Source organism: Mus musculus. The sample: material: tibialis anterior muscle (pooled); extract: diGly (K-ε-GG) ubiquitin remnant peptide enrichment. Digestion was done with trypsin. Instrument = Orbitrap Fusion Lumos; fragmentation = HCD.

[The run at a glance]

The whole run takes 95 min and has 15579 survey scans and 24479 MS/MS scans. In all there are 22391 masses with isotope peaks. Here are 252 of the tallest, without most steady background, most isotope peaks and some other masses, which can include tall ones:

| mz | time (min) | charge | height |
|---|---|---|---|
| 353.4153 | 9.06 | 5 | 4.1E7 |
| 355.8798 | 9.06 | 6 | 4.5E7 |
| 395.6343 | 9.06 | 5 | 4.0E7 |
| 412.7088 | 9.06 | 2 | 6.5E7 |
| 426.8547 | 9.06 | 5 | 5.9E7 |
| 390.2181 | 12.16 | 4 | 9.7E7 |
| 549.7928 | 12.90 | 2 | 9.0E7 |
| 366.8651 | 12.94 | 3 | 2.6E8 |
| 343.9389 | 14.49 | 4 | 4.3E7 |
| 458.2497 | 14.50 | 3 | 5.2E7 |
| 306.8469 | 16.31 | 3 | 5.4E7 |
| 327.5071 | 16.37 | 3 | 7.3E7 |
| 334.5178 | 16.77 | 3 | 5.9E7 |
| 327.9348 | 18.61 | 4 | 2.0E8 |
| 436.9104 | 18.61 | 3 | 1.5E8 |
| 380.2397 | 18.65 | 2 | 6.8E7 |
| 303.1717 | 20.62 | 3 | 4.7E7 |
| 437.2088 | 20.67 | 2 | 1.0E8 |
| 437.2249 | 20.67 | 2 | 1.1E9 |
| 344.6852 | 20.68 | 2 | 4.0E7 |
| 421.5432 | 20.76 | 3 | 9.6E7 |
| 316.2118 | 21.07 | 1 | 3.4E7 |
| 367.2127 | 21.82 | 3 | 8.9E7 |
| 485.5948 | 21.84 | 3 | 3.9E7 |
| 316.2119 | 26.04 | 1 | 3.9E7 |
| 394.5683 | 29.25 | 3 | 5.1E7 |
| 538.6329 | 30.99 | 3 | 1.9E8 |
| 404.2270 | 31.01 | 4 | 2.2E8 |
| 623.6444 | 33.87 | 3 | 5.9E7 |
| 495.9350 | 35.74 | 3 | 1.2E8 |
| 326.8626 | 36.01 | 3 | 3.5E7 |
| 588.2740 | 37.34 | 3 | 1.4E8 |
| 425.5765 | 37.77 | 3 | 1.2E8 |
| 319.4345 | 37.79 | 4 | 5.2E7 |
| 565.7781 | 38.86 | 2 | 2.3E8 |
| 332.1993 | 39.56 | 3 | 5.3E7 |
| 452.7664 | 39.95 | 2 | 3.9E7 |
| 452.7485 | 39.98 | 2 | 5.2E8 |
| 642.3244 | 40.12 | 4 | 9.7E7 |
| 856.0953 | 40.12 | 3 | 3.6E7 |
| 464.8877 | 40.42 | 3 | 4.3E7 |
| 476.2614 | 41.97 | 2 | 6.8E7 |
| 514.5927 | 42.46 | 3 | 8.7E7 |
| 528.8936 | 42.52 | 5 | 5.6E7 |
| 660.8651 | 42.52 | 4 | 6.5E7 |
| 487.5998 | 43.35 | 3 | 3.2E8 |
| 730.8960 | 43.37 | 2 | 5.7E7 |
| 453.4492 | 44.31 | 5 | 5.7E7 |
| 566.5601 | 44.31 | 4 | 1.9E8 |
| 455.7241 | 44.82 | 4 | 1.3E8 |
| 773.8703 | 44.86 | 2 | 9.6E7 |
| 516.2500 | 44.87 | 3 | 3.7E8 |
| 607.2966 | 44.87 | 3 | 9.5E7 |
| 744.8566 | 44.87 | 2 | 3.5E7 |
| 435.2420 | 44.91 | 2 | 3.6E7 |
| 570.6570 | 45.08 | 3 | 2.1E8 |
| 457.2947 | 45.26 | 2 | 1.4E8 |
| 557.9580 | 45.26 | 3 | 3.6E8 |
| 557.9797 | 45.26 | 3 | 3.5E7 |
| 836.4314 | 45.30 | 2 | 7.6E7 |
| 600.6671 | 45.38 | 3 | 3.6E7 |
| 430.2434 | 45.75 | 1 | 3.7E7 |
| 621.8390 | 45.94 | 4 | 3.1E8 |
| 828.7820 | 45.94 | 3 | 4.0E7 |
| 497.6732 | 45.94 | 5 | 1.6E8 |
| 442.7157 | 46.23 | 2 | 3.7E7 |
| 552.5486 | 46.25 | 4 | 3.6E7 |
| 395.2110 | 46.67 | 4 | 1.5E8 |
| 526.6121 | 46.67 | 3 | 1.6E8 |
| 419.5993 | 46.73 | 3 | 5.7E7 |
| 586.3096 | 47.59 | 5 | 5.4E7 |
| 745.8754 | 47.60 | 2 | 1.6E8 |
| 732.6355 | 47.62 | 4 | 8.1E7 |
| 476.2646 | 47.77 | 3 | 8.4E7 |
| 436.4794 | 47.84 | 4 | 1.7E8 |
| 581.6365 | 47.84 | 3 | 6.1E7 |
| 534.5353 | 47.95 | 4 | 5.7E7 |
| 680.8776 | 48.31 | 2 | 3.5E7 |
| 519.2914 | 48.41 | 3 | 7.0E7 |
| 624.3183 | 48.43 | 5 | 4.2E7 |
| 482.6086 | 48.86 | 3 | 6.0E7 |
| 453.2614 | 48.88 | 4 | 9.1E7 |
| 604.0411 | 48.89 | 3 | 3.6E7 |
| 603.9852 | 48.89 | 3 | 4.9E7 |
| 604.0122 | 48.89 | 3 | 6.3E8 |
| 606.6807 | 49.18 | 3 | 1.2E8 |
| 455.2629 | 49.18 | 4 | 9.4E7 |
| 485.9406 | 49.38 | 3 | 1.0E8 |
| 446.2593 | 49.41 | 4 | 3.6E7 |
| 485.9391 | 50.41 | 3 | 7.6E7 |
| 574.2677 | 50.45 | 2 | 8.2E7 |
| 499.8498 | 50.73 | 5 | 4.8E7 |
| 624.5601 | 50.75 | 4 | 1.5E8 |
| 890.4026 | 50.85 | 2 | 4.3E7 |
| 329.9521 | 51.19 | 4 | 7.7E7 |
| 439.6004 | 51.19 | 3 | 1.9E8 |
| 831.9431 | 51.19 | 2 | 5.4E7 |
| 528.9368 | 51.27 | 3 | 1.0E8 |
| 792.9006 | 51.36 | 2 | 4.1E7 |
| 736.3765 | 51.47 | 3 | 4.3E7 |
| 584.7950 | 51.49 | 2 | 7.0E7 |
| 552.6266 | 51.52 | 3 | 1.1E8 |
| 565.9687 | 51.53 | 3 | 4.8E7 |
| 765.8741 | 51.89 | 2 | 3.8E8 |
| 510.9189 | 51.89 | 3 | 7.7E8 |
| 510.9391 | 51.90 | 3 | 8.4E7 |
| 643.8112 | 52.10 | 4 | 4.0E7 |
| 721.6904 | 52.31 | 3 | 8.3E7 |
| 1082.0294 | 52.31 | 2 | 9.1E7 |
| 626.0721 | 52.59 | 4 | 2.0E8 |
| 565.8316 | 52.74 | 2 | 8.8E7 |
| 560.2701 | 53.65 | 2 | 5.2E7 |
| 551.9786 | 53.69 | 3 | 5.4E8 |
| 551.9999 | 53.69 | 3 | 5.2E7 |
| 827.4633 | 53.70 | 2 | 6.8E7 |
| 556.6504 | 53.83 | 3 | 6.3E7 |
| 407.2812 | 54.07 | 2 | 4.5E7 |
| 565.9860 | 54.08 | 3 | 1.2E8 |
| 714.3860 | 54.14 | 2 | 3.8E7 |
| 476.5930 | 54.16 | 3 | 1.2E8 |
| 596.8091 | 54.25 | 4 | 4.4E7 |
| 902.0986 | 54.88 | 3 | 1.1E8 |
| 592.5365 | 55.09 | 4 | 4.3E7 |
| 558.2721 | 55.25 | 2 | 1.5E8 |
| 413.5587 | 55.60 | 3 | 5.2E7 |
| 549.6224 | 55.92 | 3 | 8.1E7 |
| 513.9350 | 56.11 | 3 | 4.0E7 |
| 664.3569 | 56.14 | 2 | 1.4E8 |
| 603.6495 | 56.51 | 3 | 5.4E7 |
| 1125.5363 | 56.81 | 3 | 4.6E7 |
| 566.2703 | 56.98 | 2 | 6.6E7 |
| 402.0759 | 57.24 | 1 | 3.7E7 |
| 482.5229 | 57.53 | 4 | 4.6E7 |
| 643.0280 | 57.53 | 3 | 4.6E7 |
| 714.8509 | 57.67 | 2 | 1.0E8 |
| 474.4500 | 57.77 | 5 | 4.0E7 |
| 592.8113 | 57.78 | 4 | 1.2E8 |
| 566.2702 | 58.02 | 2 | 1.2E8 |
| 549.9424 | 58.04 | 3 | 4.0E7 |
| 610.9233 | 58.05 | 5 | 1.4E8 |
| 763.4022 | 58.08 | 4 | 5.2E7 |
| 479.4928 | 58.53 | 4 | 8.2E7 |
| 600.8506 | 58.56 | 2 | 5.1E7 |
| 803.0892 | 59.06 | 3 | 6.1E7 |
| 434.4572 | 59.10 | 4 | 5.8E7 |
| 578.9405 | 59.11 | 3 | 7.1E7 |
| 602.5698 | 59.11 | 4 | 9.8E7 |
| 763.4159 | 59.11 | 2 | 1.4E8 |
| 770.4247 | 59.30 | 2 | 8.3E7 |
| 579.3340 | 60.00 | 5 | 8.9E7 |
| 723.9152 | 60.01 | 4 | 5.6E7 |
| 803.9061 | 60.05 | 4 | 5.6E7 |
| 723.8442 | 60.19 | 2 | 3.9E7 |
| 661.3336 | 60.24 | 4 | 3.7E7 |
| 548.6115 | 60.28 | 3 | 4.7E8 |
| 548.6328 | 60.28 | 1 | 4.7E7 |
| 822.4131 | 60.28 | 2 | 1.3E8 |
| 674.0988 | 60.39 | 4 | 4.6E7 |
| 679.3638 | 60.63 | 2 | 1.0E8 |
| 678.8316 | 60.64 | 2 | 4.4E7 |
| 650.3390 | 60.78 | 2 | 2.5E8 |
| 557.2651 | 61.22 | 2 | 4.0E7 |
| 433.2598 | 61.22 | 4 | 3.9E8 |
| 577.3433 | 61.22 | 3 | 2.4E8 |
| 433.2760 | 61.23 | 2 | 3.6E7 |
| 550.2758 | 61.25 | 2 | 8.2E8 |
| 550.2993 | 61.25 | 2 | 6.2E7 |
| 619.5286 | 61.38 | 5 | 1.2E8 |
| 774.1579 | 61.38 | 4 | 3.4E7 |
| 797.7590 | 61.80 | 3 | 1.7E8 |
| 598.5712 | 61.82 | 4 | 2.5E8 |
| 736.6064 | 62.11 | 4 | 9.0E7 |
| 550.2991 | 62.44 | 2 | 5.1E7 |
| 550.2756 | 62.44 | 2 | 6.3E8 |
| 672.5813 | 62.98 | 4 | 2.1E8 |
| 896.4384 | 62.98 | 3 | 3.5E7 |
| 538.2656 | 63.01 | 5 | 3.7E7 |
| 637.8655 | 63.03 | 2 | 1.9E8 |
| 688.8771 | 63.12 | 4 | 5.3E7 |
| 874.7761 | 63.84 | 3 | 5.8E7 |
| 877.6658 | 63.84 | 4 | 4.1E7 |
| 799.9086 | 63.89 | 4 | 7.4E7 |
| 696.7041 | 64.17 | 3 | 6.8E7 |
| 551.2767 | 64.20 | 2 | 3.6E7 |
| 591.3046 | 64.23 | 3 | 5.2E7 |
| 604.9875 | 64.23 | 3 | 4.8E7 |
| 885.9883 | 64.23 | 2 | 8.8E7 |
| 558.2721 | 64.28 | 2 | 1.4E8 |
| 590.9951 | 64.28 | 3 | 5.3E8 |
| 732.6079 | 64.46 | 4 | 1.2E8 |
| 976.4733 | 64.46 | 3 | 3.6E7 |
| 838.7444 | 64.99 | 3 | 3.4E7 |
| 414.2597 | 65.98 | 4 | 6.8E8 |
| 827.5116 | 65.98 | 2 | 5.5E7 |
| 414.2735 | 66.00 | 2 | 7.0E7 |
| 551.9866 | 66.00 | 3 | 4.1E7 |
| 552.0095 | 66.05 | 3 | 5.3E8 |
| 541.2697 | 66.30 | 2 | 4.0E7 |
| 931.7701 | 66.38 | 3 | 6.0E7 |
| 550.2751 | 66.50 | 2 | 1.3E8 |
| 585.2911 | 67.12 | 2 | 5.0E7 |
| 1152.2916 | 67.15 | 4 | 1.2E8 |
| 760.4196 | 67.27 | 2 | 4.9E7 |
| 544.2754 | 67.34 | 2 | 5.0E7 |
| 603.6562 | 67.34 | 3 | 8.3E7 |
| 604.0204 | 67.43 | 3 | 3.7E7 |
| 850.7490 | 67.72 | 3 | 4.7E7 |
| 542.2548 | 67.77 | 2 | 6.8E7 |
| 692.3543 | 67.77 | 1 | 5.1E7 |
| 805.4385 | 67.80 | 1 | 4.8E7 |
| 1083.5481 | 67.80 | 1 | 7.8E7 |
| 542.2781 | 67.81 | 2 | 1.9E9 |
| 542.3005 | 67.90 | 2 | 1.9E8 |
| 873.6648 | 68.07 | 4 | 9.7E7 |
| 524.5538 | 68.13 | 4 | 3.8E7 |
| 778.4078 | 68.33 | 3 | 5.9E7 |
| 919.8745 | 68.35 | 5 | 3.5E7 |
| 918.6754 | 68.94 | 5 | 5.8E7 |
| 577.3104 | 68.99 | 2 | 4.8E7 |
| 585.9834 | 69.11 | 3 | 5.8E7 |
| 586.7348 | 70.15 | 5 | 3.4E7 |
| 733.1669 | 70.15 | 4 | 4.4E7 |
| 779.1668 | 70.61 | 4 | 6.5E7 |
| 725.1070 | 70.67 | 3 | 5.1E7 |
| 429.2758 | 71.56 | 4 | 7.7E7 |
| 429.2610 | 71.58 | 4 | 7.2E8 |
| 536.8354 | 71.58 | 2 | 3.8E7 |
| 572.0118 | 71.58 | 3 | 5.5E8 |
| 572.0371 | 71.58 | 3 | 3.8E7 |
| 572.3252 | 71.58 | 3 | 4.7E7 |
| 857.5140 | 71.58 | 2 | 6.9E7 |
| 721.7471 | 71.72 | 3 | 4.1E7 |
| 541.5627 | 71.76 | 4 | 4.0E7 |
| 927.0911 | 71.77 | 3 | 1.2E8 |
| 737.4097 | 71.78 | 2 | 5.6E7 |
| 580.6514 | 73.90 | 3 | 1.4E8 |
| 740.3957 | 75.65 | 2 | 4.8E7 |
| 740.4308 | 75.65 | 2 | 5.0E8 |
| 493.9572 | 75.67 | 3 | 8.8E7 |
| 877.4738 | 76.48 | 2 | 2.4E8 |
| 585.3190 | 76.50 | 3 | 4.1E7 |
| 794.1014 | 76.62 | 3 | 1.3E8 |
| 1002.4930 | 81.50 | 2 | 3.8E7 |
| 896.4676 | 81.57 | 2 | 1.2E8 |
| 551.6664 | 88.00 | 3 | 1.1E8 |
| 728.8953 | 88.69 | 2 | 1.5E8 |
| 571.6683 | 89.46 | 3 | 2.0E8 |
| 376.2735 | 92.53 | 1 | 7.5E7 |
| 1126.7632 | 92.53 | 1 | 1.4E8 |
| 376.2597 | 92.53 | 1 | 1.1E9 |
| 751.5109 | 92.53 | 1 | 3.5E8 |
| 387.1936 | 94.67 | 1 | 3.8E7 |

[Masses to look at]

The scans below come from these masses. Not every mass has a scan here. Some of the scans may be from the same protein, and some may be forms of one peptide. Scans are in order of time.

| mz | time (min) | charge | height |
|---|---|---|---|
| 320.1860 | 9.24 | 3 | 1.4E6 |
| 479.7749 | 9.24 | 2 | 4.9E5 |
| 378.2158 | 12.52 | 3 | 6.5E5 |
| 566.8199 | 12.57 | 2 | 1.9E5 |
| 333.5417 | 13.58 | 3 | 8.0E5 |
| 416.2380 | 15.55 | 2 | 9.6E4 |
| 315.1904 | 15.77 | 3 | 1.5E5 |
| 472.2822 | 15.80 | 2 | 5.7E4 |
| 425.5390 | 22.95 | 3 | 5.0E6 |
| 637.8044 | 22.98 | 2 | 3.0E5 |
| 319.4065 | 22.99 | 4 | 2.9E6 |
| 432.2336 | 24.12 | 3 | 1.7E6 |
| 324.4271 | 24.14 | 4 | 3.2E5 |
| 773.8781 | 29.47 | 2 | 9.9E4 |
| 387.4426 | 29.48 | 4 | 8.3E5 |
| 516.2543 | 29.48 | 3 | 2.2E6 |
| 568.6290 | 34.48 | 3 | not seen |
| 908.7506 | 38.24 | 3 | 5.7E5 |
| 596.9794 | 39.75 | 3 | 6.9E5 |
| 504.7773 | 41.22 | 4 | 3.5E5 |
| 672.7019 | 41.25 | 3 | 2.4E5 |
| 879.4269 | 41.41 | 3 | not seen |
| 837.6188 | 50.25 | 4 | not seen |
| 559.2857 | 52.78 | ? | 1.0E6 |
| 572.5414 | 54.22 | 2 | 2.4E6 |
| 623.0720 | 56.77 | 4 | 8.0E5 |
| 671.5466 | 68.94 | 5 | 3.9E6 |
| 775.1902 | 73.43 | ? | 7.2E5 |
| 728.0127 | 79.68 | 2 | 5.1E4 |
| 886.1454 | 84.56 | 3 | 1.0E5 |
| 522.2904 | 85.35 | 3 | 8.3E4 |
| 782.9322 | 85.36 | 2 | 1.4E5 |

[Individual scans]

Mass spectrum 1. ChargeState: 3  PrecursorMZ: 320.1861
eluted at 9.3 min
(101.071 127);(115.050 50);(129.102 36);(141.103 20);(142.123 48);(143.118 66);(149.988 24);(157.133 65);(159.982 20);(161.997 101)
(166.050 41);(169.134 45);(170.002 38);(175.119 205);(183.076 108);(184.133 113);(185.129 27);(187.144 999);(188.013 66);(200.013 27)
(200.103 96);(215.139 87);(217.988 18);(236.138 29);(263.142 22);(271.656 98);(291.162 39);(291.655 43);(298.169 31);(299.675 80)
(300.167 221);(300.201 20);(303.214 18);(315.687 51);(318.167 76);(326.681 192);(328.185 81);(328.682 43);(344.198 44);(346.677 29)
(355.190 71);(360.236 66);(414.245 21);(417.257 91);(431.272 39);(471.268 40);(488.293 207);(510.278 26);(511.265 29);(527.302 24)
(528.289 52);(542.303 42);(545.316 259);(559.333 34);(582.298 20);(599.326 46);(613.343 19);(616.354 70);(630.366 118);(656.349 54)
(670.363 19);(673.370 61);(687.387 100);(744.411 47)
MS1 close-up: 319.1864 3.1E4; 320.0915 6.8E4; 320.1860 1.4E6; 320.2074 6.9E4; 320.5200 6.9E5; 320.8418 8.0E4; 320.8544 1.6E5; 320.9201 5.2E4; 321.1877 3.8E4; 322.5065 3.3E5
Suggested sequence: TLAQQK[GG]R
Confidence: very high
Source protein: Vesicle-associated membrane protein 5 (Vamp5, Q9Z2P8)
Fragment matches:
(101.071 127) immonium Q;(115.050 50) none;(129.102 36) none;(141.103 20) none;(142.123 48) none;(143.118 66) none;(149.988 24) none;(157.133 65) none;(159.982 20) none;(161.997 101) none
(166.050 41) none;(169.134 45) none;(170.002 38) none;(175.119 205) y1;(183.076 108) none;(184.133 113) none;(185.129 27) none;(187.144 999) a2;(188.013 66) none;(200.013 27) none
(200.103 96) none;(215.139 87) b2;(217.988 18) none;(236.138 29) none;(263.142 22) none;(271.656 98) none;(291.162 39) none;(291.655 43) none;(298.169 31) none;(299.675 80) none
(300.167 221) none;(300.201 20) none;(303.214 18) none;(315.687 51) none;(318.167 76) none;(326.681 192) none;(328.185 81) none;(328.682 43) y4-NH3 2+;(344.198 44) none;(346.677 29) none
(355.190 71) none;(360.236 66) none;(414.245 21) none;(417.257 91) y2;(431.272 39) none;(471.268 40) none;(488.293 207) none;(510.278 26) none;(511.265 29) none;(527.302 24) y3-H2O
(528.289 52) y3-NH3;(542.303 42) none;(545.316 259) y3;(559.333 34) none;(582.298 20) none;(599.326 46) none;(613.343 19) none;(616.354 70) none;(630.366 118) none;(656.349 54) y4-NH3
(670.363 19) none;(673.370 61) y4;(687.387 100) none;(744.411 47) y5

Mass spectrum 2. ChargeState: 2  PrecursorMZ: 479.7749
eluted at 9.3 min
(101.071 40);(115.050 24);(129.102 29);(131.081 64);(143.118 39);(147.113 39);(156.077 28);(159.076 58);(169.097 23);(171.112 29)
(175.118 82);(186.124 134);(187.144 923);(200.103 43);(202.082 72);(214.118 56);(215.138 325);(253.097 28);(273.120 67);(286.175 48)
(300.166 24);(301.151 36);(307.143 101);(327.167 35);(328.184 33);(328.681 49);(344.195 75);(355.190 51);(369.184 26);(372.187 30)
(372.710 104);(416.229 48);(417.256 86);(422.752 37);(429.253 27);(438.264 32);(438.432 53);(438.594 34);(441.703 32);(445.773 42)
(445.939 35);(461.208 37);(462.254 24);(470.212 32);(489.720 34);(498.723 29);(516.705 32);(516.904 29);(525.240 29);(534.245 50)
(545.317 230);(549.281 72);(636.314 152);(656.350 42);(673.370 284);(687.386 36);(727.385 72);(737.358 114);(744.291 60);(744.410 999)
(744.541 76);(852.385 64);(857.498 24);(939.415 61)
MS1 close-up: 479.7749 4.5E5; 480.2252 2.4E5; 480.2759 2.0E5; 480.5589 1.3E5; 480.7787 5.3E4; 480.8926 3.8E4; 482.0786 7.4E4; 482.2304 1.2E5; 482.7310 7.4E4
Same neutral mass as scan 1, at another charge and at about the same time. Recurring here: scan 1's b2, y1, y2, y3, y4 and y5.
Suggested sequence: TLAQQK[GG]R
Confidence: very high
Source protein: Vesicle-associated membrane protein 5 (Vamp5, Q9Z2P8)
Fragment matches:
(101.071 40) immonium Q;(115.050 24) none;(129.102 29) none;(131.081 64) none;(143.118 39) none;(147.113 39) none;(156.077 28) none;(159.076 58) none;(169.097 23) none;(171.112 29) none
(175.118 82) y1;(186.124 134) none;(187.144 923) a2;(200.103 43) internal AQ;(202.082 72) none;(214.118 56) none;(215.138 325) b2;(253.097 28) none;(273.120 67) none;(286.175 48) b3
(300.166 24) none;(301.151 36) none;(307.143 101) none;(327.167 35) none;(328.184 33) none;(328.681 49) y4-NH3 2+;(344.195 75) none;(355.190 51) none;(369.184 26) none;(372.187 30) none
(372.710 104) y5 2+;(416.229 48) none;(417.256 86) y2;(422.752 37) none;(429.253 27) y6 2+;(438.264 32) none;(438.432 53) none;(438.594 34) none;(441.703 32) none;(445.773 42) none
(445.939 35) none;(461.208 37) none;(462.254 24) none;(470.212 32) none;(489.720 34) none;(498.723 29) none;(516.705 32) none;(516.904 29) none;(525.240 29) none;(534.245 50) none
(545.317 230) y3;(549.281 72) none;(636.314 152) none;(656.350 42) y4-NH3;(673.370 284) y4;(687.386 36) none;(727.385 72) y5-NH3;(737.358 114) none;(744.291 60) none;(744.410 999) y5
(744.541 76) none;(852.385 64) none;(857.498 24) y6;(939.415 61) none

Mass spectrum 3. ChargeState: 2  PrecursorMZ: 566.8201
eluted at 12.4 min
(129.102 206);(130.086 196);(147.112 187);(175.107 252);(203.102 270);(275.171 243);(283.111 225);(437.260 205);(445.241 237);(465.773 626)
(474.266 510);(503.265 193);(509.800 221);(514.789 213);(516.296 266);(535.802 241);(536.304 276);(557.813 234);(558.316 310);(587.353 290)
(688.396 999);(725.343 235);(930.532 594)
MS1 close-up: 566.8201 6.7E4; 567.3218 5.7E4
Suggested sequence: TTK[GG]TLAQQK
Confidence: very high
Source protein: Vesicle-associated membrane protein 5 (Vamp5, Q9Z2P8)
Fragment matches:
(129.102 206) y1-H2O;(130.086 196) y1-NH3;(147.112 187) y1;(175.107 252) a2;(203.102 270) b2;(275.171 243) y2;(283.111 225) none;(437.260 205) none;(445.241 237) b3;(465.773 626) y7 2+
(474.266 510) y4;(503.265 193) none;(509.800 221) none;(514.789 213) none;(516.296 266) y8 2+;(535.802 241) none;(536.304 276) none;(557.813 234) parent-H2O 2+;(558.316 310) parent-H2O 2+ iso1;(587.353 290) y5
(688.396 999) y6;(725.343 235) none;(930.532 594) y7

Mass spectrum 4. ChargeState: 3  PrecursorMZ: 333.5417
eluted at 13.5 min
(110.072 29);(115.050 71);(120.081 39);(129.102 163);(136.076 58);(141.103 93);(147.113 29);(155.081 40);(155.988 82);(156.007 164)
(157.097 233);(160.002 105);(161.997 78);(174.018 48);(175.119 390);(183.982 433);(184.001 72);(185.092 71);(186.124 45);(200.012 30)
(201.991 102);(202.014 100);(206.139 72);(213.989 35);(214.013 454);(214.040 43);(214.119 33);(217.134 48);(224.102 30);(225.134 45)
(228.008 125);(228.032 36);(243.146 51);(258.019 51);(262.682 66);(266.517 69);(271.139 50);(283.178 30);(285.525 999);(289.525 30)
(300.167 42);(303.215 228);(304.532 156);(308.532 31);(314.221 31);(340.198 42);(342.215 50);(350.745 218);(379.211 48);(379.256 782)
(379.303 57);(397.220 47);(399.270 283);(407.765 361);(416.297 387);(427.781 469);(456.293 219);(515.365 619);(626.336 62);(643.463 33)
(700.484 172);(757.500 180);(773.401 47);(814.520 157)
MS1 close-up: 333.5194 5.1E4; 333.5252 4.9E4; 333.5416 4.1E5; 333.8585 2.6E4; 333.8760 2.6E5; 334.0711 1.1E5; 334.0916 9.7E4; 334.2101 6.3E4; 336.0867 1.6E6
Suggested sequence: SPGK[GG]VLKR
Confidence: very high
Source protein: Triadin (Trdn, E9Q9K5)
Fragment matches:
(110.072 29) none;(115.050 71) none;(120.081 39) none;(129.102 163) none;(136.076 58) none;(141.103 93) none;(147.113 29) none;(155.081 40) internal PG;(155.988 82) none;(156.007 164) none
(157.097 233) a2;(160.002 105) none;(161.997 78) none;(174.018 48) none;(175.119 390) y1;(183.982 433) none;(184.001 72) none;(185.092 71) b2;(186.124 45) none;(200.012 30) none
(201.991 102) none;(202.014 100) none;(206.139 72) none;(213.989 35) none;(214.013 454) none;(214.040 43) none;(214.119 33) a3;(217.134 48) none;(224.102 30) b3-H2O;(225.134 45) none
(228.008 125) none;(228.032 36) none;(243.146 51) none;(258.019 51) none;(262.682 66) none;(266.517 69) none;(271.139 50) none;(283.178 30) none;(285.525 999) none;(289.525 30) none
(300.167 42) internal GK[GG];(303.215 228) y2;(304.532 156) y7 3+;(308.532 31) none;(314.221 31) internal K[GG]V-CO;(340.198 42) none;(342.215 50) internal K[GG]V;(350.745 218) none;(379.211 48) none;(379.256 782) y5 2+
(379.303 57) none;(397.220 47) internal PGK[GG];(399.270 283) y3-NH3;(407.765 361) y6 2+;(416.297 387) y3;(427.781 469) none;(456.293 219) y7 2+;(515.365 619) y4;(626.336 62) none;(643.463 33) none
(700.484 172) none;(757.500 180) y5;(773.401 47) none;(814.520 157) y6

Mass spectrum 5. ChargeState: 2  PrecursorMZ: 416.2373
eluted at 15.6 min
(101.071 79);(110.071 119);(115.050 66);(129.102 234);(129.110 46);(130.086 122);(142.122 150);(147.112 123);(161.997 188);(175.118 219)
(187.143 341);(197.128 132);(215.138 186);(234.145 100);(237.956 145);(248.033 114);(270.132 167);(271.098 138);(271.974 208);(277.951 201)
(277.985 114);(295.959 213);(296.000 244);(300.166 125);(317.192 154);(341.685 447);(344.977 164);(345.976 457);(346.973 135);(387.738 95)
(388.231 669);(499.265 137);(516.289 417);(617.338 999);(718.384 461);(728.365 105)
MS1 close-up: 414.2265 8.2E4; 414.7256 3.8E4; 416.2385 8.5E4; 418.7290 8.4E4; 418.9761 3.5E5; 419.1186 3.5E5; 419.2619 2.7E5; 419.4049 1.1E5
Suggested sequence: LTTQAAAR
Confidence: very high
Source protein: Triadin (Trdn, E9Q9K5)
Fragment matches:
(101.071 79) immonium Q;(110.071 119) none;(115.050 66) none;(129.102 234) none;(129.110 46) none;(130.086 122) none;(142.122 150) none;(147.112 123) none;(161.997 188) none;(175.118 219) y1
(187.143 341) a2;(197.128 132) b2-H2O;(215.138 186) b2;(234.145 100) none;(237.956 145) none;(248.033 114) none;(270.132 167) none;(271.098 138) none;(271.974 208) none;(277.951 201) none
(277.985 114) none;(295.959 213) none;(296.000 244) none;(300.166 125) y3-NH3;(317.192 154) y3;(341.685 447) none;(344.977 164) none;(345.976 457) none;(346.973 135) none;(387.738 95) none
(388.231 669) y4;(499.265 137) y5-NH3;(516.289 417) y5;(617.338 999) y6;(718.384 461) y7;(728.365 105) none

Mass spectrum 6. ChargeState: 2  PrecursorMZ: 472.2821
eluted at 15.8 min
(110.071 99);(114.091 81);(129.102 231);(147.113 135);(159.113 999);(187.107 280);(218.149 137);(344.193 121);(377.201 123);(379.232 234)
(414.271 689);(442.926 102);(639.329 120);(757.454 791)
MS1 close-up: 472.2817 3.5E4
Suggested sequence: SVTK[GG]PVAK
Confidence: very high
Source protein: Junctophilin-1 (Jph1, Q9ET80)
Fragment matches:
(110.071 99) none;(114.091 81) none;(129.102 231) y1-H2O;(147.113 135) y1;(159.113 999) a2;(187.107 280) b2;(218.149 137) y2;(344.193 121) internal TK[GG];(377.201 123) none;(379.232 234) y6 2+
(414.271 689) y4;(442.926 102) none;(639.329 120) none;(757.454 791) y6

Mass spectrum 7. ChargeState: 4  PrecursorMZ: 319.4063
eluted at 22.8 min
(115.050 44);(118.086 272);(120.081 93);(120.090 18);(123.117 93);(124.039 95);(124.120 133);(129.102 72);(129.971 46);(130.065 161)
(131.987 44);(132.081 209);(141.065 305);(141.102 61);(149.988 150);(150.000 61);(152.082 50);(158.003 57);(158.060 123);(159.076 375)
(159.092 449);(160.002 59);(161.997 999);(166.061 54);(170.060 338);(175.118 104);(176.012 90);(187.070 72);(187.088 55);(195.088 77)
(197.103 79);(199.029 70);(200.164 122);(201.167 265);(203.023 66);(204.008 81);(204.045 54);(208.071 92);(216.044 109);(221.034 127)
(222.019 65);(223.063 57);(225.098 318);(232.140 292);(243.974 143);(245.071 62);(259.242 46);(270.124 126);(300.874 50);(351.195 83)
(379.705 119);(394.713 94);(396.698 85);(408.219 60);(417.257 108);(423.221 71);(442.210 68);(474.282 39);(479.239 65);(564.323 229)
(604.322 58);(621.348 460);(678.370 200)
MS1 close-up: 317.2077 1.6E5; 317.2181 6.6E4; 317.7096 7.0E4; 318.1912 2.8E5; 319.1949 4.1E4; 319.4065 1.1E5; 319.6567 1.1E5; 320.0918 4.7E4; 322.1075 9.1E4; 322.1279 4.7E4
Suggested sequence: GEWSHGFK[GG]GR
Confidence: very high
Source protein: Junctophilin-1 (Jph1, Q9ET80)
Fragment matches:
(115.050 44) none;(118.086 272) none;(120.081 93) immonium F;(120.090 18) none;(123.117 93) none;(124.039 95) none;(124.120 133) none;(129.102 72) none;(129.971 46) none;(130.065 161) none
(131.987 44) none;(132.081 209) none;(141.065 305) none;(141.102 61) none;(149.988 150) none;(150.000 61) none;(152.082 50) none;(158.003 57) none;(158.060 123) none;(159.076 375) a2
(159.092 449) immonium W;(160.002 59) none;(161.997 999) none;(166.061 54) none;(170.060 338) none;(175.118 104) y1;(176.012 90) none;(187.070 72) b2;(187.088 55) none;(195.088 77) none
(197.103 79) none;(199.029 70) none;(200.164 122) none;(201.167 265) none;(203.023 66) none;(204.008 81) none;(204.045 54) none;(208.071 92) none;(216.044 109) none;(221.034 127) none
(222.019 65) none;(223.063 57) none;(225.098 318) none;(232.140 292) y2;(243.974 143) none;(245.071 62) none;(259.242 46) none;(270.124 126) none;(300.874 50) none;(351.195 83) none
(379.705 119) none;(394.713 94) none;(396.698 85) none;(408.219 60) y6 2+;(417.257 108) none;(423.221 71) none;(442.210 68) none;(474.282 39) y3;(479.239 65) none;(564.323 229) none
(604.322 58) y4-NH3;(621.348 460) y4;(678.370 200) y5

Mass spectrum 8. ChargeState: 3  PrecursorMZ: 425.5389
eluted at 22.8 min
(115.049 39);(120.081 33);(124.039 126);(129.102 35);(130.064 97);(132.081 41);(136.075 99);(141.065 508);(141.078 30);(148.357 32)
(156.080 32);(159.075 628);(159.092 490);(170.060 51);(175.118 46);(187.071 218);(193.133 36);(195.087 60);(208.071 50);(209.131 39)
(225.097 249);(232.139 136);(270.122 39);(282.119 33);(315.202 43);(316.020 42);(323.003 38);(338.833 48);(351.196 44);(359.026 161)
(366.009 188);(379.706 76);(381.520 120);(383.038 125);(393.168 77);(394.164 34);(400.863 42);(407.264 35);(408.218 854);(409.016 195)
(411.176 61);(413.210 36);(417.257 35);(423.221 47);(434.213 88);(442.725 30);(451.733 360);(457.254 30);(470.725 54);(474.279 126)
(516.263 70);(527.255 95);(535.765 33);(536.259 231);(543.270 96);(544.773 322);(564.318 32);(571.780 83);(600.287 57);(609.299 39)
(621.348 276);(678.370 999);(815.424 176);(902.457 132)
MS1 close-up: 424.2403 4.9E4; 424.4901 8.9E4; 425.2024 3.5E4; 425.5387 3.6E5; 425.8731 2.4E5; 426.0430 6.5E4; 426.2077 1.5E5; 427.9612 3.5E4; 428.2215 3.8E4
The same neutral mass as scan 7, in a different charge state and at about the same time. Shared peaks include that scan's b2, y1, y2, y3, y4, y5 and y6 2+.
Suggested sequence: GEWSHGFK[GG]GR
Confidence: very high
Source protein: Junctophilin-1 (Jph1, Q9ET80)
Fragment matches:
(115.049 39) none;(120.081 33) immonium F;(124.039 126) none;(129.102 35) none;(130.064 97) none;(132.081 41) none;(136.075 99) none;(141.065 508) none;(141.078 30) none;(148.357 32) none
(156.080 32) none;(159.075 628) a2;(159.092 490) immonium W;(170.060 51) none;(175.118 46) y1;(187.071 218) b2;(193.133 36) none;(195.087 60) internal HG;(208.071 50) none;(209.131 39) none
(225.097 249) internal SH;(232.139 136) y2;(270.122 39) none;(282.119 33) internal SHG;(315.202 43) none;(316.020 42) none;(323.003 38) none;(338.833 48) none;(351.196 44) none;(359.026 161) none
(366.009 188) none;(379.706 76) none;(381.520 120) none;(383.038 125) none;(393.168 77) internal WSH-H2O;(394.164 34) none;(400.863 42) none;(407.264 35) none;(408.218 854) y6 2+;(409.016 195) none
(411.176 61) internal WSH;(413.210 36) none;(417.257 35) none;(423.221 47) none;(434.213 88) none;(442.725 30) y7-H2O 2+;(451.733 360) y7 2+;(457.254 30) y3-NH3;(470.725 54) none;(474.279 126) y3
(516.263 70) none;(527.255 95) none;(535.765 33) y8-H2O 2+;(536.259 231) y8-NH3 2+;(543.270 96) none;(544.773 322) y8 2+;(564.318 32) none;(571.780 83) none;(600.287 57) y9-H2O 2+;(609.299 39) y9 2+
(621.348 276) y4;(678.370 999) y5;(815.424 176) y6;(902.457 132) y7

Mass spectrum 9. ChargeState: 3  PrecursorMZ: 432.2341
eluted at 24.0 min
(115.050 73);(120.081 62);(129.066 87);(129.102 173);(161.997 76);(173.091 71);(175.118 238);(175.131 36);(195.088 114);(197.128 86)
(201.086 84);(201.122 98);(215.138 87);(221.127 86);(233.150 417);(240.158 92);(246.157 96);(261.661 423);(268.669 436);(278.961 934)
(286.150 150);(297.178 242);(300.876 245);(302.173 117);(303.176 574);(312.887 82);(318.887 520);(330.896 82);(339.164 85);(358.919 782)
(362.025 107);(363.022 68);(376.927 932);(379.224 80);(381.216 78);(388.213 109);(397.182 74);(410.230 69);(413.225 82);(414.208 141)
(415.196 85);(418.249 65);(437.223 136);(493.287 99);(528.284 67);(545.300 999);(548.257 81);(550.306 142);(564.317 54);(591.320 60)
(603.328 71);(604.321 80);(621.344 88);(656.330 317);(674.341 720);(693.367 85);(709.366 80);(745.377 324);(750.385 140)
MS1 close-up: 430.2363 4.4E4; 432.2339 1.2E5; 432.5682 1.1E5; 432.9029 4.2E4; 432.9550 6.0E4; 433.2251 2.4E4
Suggested sequence: HGK[GG]LAELEQR
Confidence: very high
Source protein: Vesicle-associated membrane protein 5 (Vamp5, Q9Z2P8)
Fragment matches:
(115.050 73) none;(120.081 62) none;(129.066 87) none;(129.102 173) none;(161.997 76) none;(173.091 71) none;(175.118 238) y1;(175.131 36) none;(195.088 114) b2;(197.128 86) none
(201.086 84) none;(201.122 98) none;(215.138 87) none;(221.127 86) none;(233.150 417) none;(240.158 92) none;(246.157 96) none;(261.661 423) none;(268.669 436) none;(278.961 934) none
(286.150 150) y2-NH3;(297.178 242) none;(300.876 245) none;(302.173 117) b5-H2O 2+;(303.176 574) y2;(312.887 82) none;(318.887 520) none;(330.896 82) none;(339.164 85) none;(358.919 782) none
(362.025 107) none;(363.022 68) none;(376.927 932) none;(379.224 80) none;(381.216 78) none;(388.213 109) none;(397.182 74) none;(410.230 69) none;(413.225 82) none;(414.208 141) y3-H2O
(415.196 85) y3-NH3;(418.249 65) none;(437.223 136) b3;(493.287 99) none;(528.284 67) none;(545.300 999) y4;(548.257 81) none;(550.306 142) b4;(564.317 54) none;(591.320 60) none
(603.328 71) b5-H2O;(604.321 80) b5-NH3;(621.344 88) b5;(656.330 317) y5-H2O;(674.341 720) y5;(693.367 85) none;(709.366 80) none;(745.377 324) y6;(750.385 140) b6

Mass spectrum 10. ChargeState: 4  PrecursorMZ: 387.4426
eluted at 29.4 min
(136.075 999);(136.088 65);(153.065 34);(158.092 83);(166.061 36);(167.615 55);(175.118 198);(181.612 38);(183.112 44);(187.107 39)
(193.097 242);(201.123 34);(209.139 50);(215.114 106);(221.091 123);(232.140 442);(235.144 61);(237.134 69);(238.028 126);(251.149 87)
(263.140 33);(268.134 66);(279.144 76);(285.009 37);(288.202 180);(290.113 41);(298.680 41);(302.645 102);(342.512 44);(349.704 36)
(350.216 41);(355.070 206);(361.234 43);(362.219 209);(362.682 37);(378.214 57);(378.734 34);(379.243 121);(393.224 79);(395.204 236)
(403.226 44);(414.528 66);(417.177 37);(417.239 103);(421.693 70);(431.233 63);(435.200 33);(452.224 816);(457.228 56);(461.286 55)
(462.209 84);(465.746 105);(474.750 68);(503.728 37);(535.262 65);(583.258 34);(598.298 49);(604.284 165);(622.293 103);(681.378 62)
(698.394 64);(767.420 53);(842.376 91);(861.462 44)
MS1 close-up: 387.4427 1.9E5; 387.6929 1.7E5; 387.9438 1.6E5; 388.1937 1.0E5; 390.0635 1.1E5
Suggested sequence: KIHVYGYSM[Oxidation]GYGR
Confidence: very high
Source protein: 14 kDa phosphohistidine phosphatase (Phpt1, Q9DAK9)
Fragment matches:
(136.075 999) immonium Y;(136.088 65) none;(153.065 34) none;(158.092 83) y1-NH3;(166.061 36) none;(167.615 55) none;(175.118 198) y1;(181.612 38) b3-NH3 2+;(183.112 44) none;(187.107 39) none
(193.097 242) internal YG-CO;(201.123 34) none;(209.139 50) internal HV-CO;(215.114 106) y2-NH3;(221.091 123) internal YG;(232.140 442) y2;(235.144 61) internal VY-CO;(237.134 69) internal HV;(238.028 126) none;(251.149 87) internal IH
(263.140 33) internal VY;(268.134 66) none;(279.144 76) none;(285.009 37) none;(288.202 180) none;(290.113 41) none;(298.680 41) none;(302.645 102) none;(342.512 44) none;(349.704 36) b6 2+
(350.216 41) internal IHV;(355.070 206) none;(361.234 43) b3-H2O;(362.219 209) b3-NH3;(362.682 37) none;(378.214 57) none;(378.734 34) none;(379.243 121) b3;(393.224 79) none;(395.204 236) y3
(403.226 44) none;(414.528 66) none;(417.177 37) none;(417.239 103) none;(421.693 70) none;(431.233 63) b7 2+;(435.200 33) y4-NH3;(452.224 816) y4;(457.228 56) none;(461.286 55) b4-NH3
(462.209 84) none;(465.746 105) b8-H2O 2+;(474.750 68) b8 2+;(503.728 37) none;(535.262 65) y5-CH4SO;(583.258 34) none;(598.298 49) none;(604.284 165) none;(622.293 103) y6-CH4SO;(681.378 62) b6-NH3
(698.394 64) b6;(767.420 53) none;(842.376 91) y8-CH4SO;(861.462 44) b7

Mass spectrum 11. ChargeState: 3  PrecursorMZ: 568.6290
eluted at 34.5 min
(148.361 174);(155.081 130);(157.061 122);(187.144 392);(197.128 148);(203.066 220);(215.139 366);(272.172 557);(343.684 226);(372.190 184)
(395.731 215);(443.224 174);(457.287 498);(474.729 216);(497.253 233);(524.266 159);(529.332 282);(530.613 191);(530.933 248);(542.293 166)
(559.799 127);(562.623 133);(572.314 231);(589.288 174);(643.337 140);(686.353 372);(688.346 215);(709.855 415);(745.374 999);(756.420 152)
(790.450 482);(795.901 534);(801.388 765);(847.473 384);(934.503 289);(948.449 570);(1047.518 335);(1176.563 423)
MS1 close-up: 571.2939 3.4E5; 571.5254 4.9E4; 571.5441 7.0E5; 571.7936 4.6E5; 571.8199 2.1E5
Suggested sequence: LTAK[GG]EVFDNDGKPR
Confidence: very high
Source protein: Protein phosphatase 3 catalytic subunit alpha (Ppp3ca, P63328)
Fragment matches:
(148.361 174) none;(155.081 130) none;(157.061 122) none;(187.144 392) a2;(197.128 148) b2-H2O;(203.066 220) none;(215.139 366) b2;(272.172 557) y2;(343.684 226) y6 2+;(372.190 184) internal K[GG]E
(395.731 215) none;(443.224 174) internal AK[GG]E;(457.287 498) y4;(474.729 216) y8 2+;(497.253 233) y12 3+;(524.266 159) y9 2+;(529.332 282) none;(530.613 191) none;(530.933 248) y13 3+;(542.293 166) internal AK[GG]EV
(559.799 127) none;(562.623 133) parent-H2O 3+;(572.314 231) y5;(589.288 174) none;(643.337 140) none;(686.353 372) y6;(688.346 215) none;(709.855 415) y11 2+;(745.374 999) y12 2+;(756.420 152) b6
(790.450 482) none;(795.901 534) y13 2+;(801.388 765) y7;(847.473 384) none;(934.503 289) none;(948.449 570) y8;(1047.518 335) y9;(1176.563 423) y10

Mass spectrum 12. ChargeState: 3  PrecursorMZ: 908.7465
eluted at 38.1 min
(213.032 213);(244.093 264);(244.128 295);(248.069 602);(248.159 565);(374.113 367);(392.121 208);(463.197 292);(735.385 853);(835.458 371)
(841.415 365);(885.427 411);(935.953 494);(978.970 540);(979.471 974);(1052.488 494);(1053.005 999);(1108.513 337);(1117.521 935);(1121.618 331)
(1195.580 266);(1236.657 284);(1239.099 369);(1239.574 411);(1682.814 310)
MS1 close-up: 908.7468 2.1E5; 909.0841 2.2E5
Suggested sequence: no confident match

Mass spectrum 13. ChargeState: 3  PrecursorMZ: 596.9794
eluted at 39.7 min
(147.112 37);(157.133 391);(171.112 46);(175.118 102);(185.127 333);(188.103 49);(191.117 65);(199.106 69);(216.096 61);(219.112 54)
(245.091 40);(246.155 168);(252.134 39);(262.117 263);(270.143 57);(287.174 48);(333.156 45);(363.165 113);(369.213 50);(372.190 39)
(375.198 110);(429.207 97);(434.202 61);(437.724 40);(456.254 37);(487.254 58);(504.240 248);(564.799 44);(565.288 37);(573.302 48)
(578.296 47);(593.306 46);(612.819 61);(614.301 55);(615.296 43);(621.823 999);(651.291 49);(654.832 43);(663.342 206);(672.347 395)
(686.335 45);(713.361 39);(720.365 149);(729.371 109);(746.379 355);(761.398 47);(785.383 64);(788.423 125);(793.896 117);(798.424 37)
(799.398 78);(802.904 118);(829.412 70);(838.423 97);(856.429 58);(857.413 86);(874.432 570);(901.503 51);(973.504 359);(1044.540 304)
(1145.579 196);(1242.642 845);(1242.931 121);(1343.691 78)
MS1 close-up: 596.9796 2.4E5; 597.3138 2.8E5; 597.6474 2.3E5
Suggested sequence: IAFNTPTAVQK[GG]EEAR
Confidence: very high
Source protein: Integral membrane protein 2A (Itm2a, Q61500)
Fragment matches:
(147.112 37) none;(157.133 391) a2;(171.112 46) internal AV;(175.118 102) y1;(185.127 333) b2;(188.103 49) y3 2+;(191.117 65) internal AF-CO;(199.106 69) internal TP;(216.096 61) internal NT;(219.112 54) internal AF
(245.091 40) none;(246.155 168) y2;(252.134 39) internal PTA-H2O;(262.117 263) internal FN;(270.143 57) internal PTA;(287.174 48) none;(333.156 45) internal AFN;(363.165 113) internal FNT;(369.213 50) internal PTAV;(372.190 39) none
(375.198 110) y3;(429.207 97) b4-NH3;(434.202 61) internal AFNT;(437.724 40) y6 2+;(456.254 37) none;(487.254 58) y7 2+;(504.240 248) y4;(564.799 44) none;(565.288 37) none;(573.302 48) y9 2+
(578.296 47) none;(593.306 46) none;(612.819 61) y10-H2O 2+;(614.301 55) none;(615.296 43) none;(621.823 999) y10 2+;(651.291 49) none;(654.832 43) none;(663.342 206) y11-H2O 2+;(672.347 395) y11 2+
(686.335 45) none;(713.361 39) none;(720.365 149) y12-H2O 2+;(729.371 109) y12 2+;(746.379 355) y5;(761.398 47) none;(785.383 64) none;(788.423 125) none;(793.896 117) y13-H2O 2+;(798.424 37) b8-H2O
(799.398 78) b8-NH3;(802.904 118) y13 2+;(829.412 70) y14-H2O 2+;(838.423 97) y14 2+;(856.429 58) y6-H2O;(857.413 86) y6-NH3;(874.432 570) y6;(901.503 51) none;(973.504 359) y7;(1044.540 304) y8
(1145.579 196) y9;(1242.642 845) y10;(1242.931 121) none;(1343.691 78) y11

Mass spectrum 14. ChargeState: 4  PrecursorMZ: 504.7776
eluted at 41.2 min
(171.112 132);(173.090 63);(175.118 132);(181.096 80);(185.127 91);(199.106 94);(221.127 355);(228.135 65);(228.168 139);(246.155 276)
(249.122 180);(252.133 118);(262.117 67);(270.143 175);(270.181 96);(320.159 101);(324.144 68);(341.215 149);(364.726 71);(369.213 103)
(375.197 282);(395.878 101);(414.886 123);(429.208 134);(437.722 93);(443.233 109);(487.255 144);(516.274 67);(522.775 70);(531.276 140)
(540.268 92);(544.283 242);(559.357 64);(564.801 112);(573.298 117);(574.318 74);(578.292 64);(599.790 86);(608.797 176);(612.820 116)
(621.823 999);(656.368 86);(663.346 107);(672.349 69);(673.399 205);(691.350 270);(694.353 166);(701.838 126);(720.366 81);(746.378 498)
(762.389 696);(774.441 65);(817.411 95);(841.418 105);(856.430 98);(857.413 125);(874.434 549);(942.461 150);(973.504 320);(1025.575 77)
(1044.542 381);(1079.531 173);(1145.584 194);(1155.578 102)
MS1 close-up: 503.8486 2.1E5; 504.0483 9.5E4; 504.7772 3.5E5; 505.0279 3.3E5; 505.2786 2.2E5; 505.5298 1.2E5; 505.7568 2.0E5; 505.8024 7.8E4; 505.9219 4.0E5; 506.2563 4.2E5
Against scan 13, this peptide measures about 227.16 Da heavier. The peaks in common include scan 13's y6 2+, y7, y7 2+, y8, y9, y9 2+, y10 2+ and y11 2+.
Suggested sequence: VKIAFNTPTAVQK[GG]EEAR
Confidence: very high
Source protein: Integral membrane protein 2A (Itm2a, Q61500)
Fragment matches:
(171.112 132) internal AV;(173.090 63) internal TA;(175.118 132) y1;(181.096 80) internal TP-H2O;(185.127 91) internal IA;(199.106 94) internal TP;(221.127 355) none;(228.135 65) internal VQ;(228.168 139) b2;(246.155 276) y2
(249.122 180) none;(252.133 118) internal PTA-H2O;(262.117 67) internal FN;(270.143 175) internal PTA;(270.181 96) none;(320.159 101) none;(324.144 68) none;(341.215 149) none;(364.726 71) none;(369.213 103) internal PTAV
(375.197 282) y3;(395.878 101) none;(414.886 123) y10 3+;(429.208 134) y6-NH3 2+;(437.722 93) y6 2+;(443.233 109) none;(487.255 144) y7 2+;(516.274 67) none;(522.775 70) y8 2+;(531.276 140) none
(540.268 92) none;(544.283 242) none;(559.357 64) b5;(564.801 112) none;(573.298 117) y9 2+;(574.318 74) none;(578.292 64) none;(599.790 86) none;(608.797 176) none;(612.820 116) y10-H2O 2+
(621.823 999) y10 2+;(656.368 86) b6-NH3;(663.346 107) y11-H2O 2+;(672.349 69) y11 2+;(673.399 205) b6;(691.350 270) none;(694.353 166) none;(701.838 126) none;(720.366 81) y12-H2O 2+;(746.378 498) y5
(762.389 696) none;(774.441 65) b7;(817.411 95) none;(841.418 105) none;(856.430 98) y6-H2O;(857.413 125) y6-NH3;(874.434 549) y6;(942.461 150) none;(973.504 320) y7;(1025.575 77) b10-H2O
(1044.542 381) y8;(1079.531 173) none;(1145.584 194) y9;(1155.578 102) none

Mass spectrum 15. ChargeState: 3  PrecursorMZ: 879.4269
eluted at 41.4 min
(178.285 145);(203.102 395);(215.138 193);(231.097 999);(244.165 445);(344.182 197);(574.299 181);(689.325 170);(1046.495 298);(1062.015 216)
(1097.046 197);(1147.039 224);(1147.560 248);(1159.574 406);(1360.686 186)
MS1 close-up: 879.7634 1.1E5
Suggested sequence: TEITAEGNASTTTTVIDNKN[Deamidated]GC[Carbamidomethyl]IPK
Confidence: high
Source protein: Triadin (Trdn, E9Q9K5)
Fragment matches:
(178.285 145) none;(203.102 395) a2;(215.138 193) internal IT;(231.097 999) b2;(244.165 445) y2;(344.182 197) b3;(574.299 181) y5;(689.325 170) y6;(1046.495 298) y9;(1062.015 216) none
(1097.046 197) none;(1147.039 224) y22 2+;(1147.560 248) none;(1159.574 406) y10;(1360.686 186) none

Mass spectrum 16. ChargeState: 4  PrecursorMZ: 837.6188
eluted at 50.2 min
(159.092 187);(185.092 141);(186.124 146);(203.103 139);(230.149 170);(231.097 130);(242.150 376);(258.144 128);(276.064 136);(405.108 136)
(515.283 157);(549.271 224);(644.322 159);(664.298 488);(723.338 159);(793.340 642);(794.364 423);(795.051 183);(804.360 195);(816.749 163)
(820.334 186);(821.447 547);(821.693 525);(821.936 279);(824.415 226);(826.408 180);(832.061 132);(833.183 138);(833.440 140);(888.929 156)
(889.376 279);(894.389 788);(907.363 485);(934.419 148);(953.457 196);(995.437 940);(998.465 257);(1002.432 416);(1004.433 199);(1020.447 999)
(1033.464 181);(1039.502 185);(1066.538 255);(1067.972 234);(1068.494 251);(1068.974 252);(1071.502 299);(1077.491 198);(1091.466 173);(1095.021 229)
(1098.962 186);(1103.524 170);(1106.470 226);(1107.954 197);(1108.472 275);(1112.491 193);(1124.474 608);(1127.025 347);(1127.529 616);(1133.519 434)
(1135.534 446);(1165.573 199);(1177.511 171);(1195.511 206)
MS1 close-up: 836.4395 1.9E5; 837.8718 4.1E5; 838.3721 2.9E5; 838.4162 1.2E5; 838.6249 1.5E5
Suggested sequence: TKC[Carbamidomethyl]DEWSIISEGKIEC[Carbamidomethyl]ESAETTEDC[Carbamidomethyl]IEK
Confidence: very high
Source protein: Serotransferrin (Tf, Q921I1)
Fragment matches:
(159.092 187) immonium W;(185.092 141) internal TT-H2O;(186.124 146) internal GK;(203.103 139) internal TT;(230.149 170) b2;(231.097 130) internal ET;(242.150 376) none;(258.144 128) y2-H2O;(276.064 136) internal C[Carbamidomethyl]D;(405.108 136) internal C[Carbamidomethyl]DE
(515.283 157) none;(549.271 224) y4;(644.322 159) none;(664.298 488) y5;(723.338 159) none;(793.340 642) y6;(794.364 423) none;(795.051 183) none;(804.360 195) none;(816.749 163) none
(820.334 186) b6;(821.447 547) none;(821.693 525) none;(821.936 279) none;(824.415 226) b14 2+;(826.408 180) none;(832.061 132) none;(833.183 138) none;(833.440 140) none;(888.929 156) b15 2+
(889.376 279) none;(894.389 788) y7;(907.363 485) b7;(934.419 148) none;(953.457 196) none;(995.437 940) y8;(998.465 257) none;(1002.432 416) b8-H2O;(1004.433 199) none;(1020.447 999) b8
(1033.464 181) b17 2+;(1039.502 185) none;(1066.538 255) none;(1067.972 234) b18-H2O 2+;(1068.494 251) none;(1068.974 252) none;(1071.502 299) none;(1077.491 198) none;(1091.466 173) none;(1095.021 229) none
(1098.962 186) y19-H2O 2+;(1103.524 170) none;(1106.470 226) y9-H2O;(1107.954 197) none;(1108.472 275) none;(1112.491 193) b19 2+;(1124.474 608) y9;(1127.025 347) none;(1127.529 616) none;(1133.519 434) b9
(1135.534 446) none;(1165.573 199) none;(1177.511 171) y10-H2O;(1195.511 206) y10

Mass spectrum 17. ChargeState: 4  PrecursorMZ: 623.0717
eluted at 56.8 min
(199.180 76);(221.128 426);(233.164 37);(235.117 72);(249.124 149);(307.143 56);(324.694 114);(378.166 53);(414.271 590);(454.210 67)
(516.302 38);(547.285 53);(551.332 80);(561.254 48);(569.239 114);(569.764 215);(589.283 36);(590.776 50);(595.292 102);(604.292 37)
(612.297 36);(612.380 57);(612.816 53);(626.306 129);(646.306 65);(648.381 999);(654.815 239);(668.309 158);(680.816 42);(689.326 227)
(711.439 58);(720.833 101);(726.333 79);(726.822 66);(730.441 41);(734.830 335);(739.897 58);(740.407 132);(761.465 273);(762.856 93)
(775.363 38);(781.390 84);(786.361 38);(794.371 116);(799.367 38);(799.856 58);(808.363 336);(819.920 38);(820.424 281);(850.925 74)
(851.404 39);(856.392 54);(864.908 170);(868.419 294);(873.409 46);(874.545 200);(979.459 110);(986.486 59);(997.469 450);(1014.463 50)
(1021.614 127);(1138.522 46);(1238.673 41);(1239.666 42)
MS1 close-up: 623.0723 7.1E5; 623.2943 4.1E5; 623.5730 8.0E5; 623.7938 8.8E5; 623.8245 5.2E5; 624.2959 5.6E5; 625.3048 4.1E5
Suggested sequence: KHIHNC[Carbamidomethyl]FSNLGC[Carbamidomethyl]FLLPHPGLK
Confidence: very high
Source protein: Atlastin-2 (Atl2, Q6PA06)
Fragment matches:
(199.180 76) none;(221.128 426) none;(233.164 37) none;(235.117 72) internal PH;(249.124 149) none;(307.143 56) none;(324.694 114) y6 2+;(378.166 53) none;(414.271 590) y4;(454.210 67) none
(516.302 38) b4;(547.285 53) none;(551.332 80) y5;(561.254 48) b9-NH3 2+;(569.239 114) none;(569.764 215) b9 2+;(589.283 36) none;(590.776 50) none;(595.292 102) none;(604.292 37) none
(612.297 36) none;(612.380 57) none;(612.816 53) none;(626.306 129) b10 2+;(646.306 65) b11-NH3 2+;(648.381 999) y6;(654.815 239) b11 2+;(668.309 158) none;(680.816 42) none;(689.326 227) none
(711.439 58) none;(720.833 101) none;(726.333 79) none;(726.822 66) none;(730.441 41) none;(734.830 335) b12 2+;(739.897 58) none;(740.407 132) none;(761.465 273) y7;(762.856 93) none
(775.363 38) none;(781.390 84) none;(786.361 38) none;(794.371 116) none;(799.367 38) b13-H2O 2+;(799.856 58) b13-NH3 2+;(808.363 336) b13 2+;(819.920 38) none;(820.424 281) none;(850.925 74) none
(851.404 39) none;(856.392 54) b14-NH3 2+;(864.908 170) b14 2+;(868.419 294) none;(873.409 46) none;(874.545 200) y8;(979.459 110) none;(986.486 59) none;(997.469 450) none;(1014.463 50) none
(1021.614 127) y9;(1138.522 46) b9;(1238.673 41) y11;(1239.666 42) none

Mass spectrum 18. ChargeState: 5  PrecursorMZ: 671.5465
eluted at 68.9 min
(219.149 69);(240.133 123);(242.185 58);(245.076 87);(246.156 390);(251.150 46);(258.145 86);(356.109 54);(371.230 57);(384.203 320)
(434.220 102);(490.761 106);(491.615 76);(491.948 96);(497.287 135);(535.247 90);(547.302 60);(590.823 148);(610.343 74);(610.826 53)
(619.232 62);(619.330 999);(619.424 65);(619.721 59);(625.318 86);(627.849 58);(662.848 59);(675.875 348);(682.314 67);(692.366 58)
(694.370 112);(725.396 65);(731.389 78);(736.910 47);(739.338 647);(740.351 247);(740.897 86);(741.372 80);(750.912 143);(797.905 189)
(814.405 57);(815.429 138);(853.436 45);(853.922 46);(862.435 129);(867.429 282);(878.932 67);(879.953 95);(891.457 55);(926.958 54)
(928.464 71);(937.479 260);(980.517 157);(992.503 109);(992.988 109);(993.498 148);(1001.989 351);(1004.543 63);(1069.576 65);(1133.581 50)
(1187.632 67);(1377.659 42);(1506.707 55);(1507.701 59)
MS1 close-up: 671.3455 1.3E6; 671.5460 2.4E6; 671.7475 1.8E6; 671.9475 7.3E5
Suggested sequence: unidentified
Several fragments fit a peptide of similar m/z: VFHILDKDKSGFIEEDELGSILKGFSSDAR (5+, m/z 671.35): 246.16 = y2 | 384.20 = b3 | 497.29 = b4 | 535.25 = y5 | 682.31 = y6 | 725.40 = b6 | 739.34 = y7 | 867.43 = y8 | 980.52 = y9

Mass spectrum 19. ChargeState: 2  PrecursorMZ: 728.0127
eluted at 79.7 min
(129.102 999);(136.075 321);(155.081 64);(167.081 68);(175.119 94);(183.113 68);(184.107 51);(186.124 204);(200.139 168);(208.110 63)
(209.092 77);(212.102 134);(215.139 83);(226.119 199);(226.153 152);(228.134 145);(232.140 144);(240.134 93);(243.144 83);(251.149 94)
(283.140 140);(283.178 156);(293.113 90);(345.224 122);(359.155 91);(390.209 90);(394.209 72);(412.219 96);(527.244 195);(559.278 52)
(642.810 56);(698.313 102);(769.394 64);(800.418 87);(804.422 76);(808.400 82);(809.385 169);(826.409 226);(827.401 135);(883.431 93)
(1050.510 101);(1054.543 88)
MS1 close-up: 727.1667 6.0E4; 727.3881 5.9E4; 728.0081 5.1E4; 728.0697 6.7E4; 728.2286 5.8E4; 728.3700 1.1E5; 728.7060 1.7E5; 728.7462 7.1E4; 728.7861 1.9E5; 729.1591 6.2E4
Suggested sequence: unassigned

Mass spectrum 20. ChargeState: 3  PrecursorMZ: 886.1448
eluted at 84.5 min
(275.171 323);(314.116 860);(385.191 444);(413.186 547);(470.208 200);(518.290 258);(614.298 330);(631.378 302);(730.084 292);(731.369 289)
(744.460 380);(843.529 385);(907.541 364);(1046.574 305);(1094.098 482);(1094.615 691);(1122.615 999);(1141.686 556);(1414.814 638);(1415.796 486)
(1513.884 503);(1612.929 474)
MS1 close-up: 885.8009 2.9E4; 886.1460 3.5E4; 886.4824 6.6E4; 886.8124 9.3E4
Suggested sequence: C[Pyro-carbamidomethyl]VAVGPGGYTVVVC[Carbamidomethyl]IGQIVLLKDQK
Confidence: moderate
Source protein: WD repeat-containing protein 1 (Wdr1, O88342), if the peptide is right
Fragment matches:
(275.171 323) y2;(314.116 860) b3;(385.191 444) a4;(413.186 547) b4;(470.208 200) b5;(518.290 258) y4;(614.298 330) none;(631.378 302) y5;(730.084 292) none;(731.369 289) none
(744.460 380) y6;(843.529 385) y7;(907.541 364) none;(1046.574 305) none;(1094.098 482) y20 2+;(1094.615 691) none;(1122.615 999) y21 2+;(1141.686 556) y10;(1414.814 638) y12;(1415.796 486) none
(1513.884 503) y13;(1612.929 474) y14

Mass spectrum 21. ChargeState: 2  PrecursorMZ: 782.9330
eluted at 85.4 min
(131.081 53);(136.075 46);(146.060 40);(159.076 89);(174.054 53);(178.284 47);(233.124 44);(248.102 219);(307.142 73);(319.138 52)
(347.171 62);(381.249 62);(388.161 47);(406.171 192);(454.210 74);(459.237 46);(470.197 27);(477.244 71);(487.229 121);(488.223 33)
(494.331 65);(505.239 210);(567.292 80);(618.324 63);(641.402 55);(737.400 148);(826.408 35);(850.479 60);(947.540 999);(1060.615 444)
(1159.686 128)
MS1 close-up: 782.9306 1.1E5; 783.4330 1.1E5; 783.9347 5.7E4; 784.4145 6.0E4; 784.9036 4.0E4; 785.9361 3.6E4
Suggested sequence: SAGW[Trp->Kynurenin]VIPIGLLFC[Carbamidomethyl]K
Confidence: high
Source protein: Serotransferrin (Tf, Q921I1)
Fragment matches:
(131.081 53) a2;(136.075 46) none;(146.060 40) none;(159.076 89) b2;(174.054 53) none;(178.284 47) none;(233.124 44) none;(248.102 219) internal GW[Trp->Kynurenin];(307.142 73) y2;(319.138 52) internal AGW[Trp->Kynurenin]
(347.171 62) internal GW[Trp->Kynurenin]V;(381.249 62) internal IPIG;(388.161 47) b4-H2O;(406.171 192) b4;(454.210 74) y3;(459.237 46) none;(470.197 27) none;(477.244 71) a5;(487.229 121) b5-H2O;(488.223 33) none
(494.331 65) internal PIGLL;(505.239 210) b5;(567.292 80) y4;(618.324 63) b6;(641.402 55) internal PIGLLF;(737.400 148) y6;(826.408 35) none;(850.479 60) y7;(947.540 999) y8;(1060.615 444) y9
(1159.686 128) y10

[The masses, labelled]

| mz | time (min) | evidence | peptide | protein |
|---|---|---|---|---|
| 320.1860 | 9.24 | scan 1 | TLAQQK[GG]R | Vamp5 |
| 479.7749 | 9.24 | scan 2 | TLAQQK[GG]R | Vamp5 |
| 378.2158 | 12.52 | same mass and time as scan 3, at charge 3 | TTK[GG]TLAQQK | Vamp5 |
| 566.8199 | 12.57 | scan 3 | TTK[GG]TLAQQK | Vamp5 |
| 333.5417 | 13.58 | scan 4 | SPGK[GG]VLKR | Trdn |
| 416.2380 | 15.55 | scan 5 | LTTQAAAR | Trdn |
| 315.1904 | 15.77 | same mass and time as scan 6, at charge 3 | SVTK[GG]PVAK | Jph1 |
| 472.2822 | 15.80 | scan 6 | SVTK[GG]PVAK | Jph1 |
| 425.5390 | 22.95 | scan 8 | GEWSHGFK[GG]GR | Jph1 |
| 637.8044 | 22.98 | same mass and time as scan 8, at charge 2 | GEWSHGFK[GG]GR | Jph1 |
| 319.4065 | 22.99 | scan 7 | GEWSHGFK[GG]GR | Jph1 |
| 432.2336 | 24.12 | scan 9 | HGK[GG]LAELEQR | Vamp5 |
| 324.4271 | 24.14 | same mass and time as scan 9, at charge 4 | HGK[GG]LAELEQR | Vamp5 |
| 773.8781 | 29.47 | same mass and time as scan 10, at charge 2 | KIHVYGYSM[Oxidation]GYGR | Phpt1 |
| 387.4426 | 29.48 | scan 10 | KIHVYGYSM[Oxidation]GYGR | Phpt1 |
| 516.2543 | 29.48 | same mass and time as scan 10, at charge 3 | KIHVYGYSM[Oxidation]GYGR | Phpt1 |
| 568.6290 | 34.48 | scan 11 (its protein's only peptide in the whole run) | LTAK[GG]EVFDNDGKPR | Ppp3ca (rests on one peptide) |
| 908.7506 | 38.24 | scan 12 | unassigned | - |
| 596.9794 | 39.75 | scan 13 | IAFNTPTAVQK[GG]EEAR | Itm2a |
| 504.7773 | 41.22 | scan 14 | VKIAFNTPTAVQK[GG]EEAR | Itm2a |
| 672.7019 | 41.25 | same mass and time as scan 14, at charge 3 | VKIAFNTPTAVQK[GG]EEAR | Itm2a |
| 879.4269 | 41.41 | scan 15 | TEITAEGNASTTTTVIDNKN[Deamidated]GC[Carbamidomethyl]IPK | Trdn |
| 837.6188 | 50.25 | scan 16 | TKC[Carbamidomethyl]DEWSIISEGKIEC[Carbamidomethyl]ESAETTEDC[Carbamidomethyl]IEK | Tf |
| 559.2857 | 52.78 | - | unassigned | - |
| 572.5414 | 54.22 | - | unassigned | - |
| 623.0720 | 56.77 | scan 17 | KHIHNC[Carbamidomethyl]FSNLGC[Carbamidomethyl]FLLPHPGLK | Atl2 |
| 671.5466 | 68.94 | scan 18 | unassigned | - |
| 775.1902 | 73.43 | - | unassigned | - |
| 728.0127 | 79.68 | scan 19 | unassigned | - |
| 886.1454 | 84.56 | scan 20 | C[Pyro-carbamidomethyl]VAVGPGGYTVVVC[Carbamidomethyl]IGQIVLLKDQK (uncertain) | Wdr1, if the peptide is right |
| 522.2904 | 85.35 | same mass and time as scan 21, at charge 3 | SAGW[Trp->Kynurenin]VIPIGLLFC[Carbamidomethyl]K | Tf |
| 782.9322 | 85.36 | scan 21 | SAGW[Trp->Kynurenin]VIPIGLLFC[Carbamidomethyl]K | Tf |

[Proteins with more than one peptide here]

- Scans 1, 2, 3 and 9: 3 peptides of Vesicle-associated membrane protein 5 (Vamp5, Q9Z2P8). These scans cover residues 31-40 and 54-63 of its 102 residues.
- Scans 4, 5 and 15: 3 peptides of Triadin (Trdn, E9Q9K5). These scans cover residues 2-34 and 360-367 of its 693 residues.
- Scans 6, 7 and 8: 2 peptides of Junctophilin-1 (Jph1, Q9ET80). These scans cover residues 84-93 and 593-600 of its 660 residues.
- Scans 13 and 14: 2 peptides of Integral membrane protein 2A (Itm2a, Q61500). These scans cover residues 2-18 of its 263 residues.
- Scans 16 and 21: 2 peptides of Serotransferrin (Tf, Q921I1). These scans cover residues 144-157 and 371-398 of its 697 residues.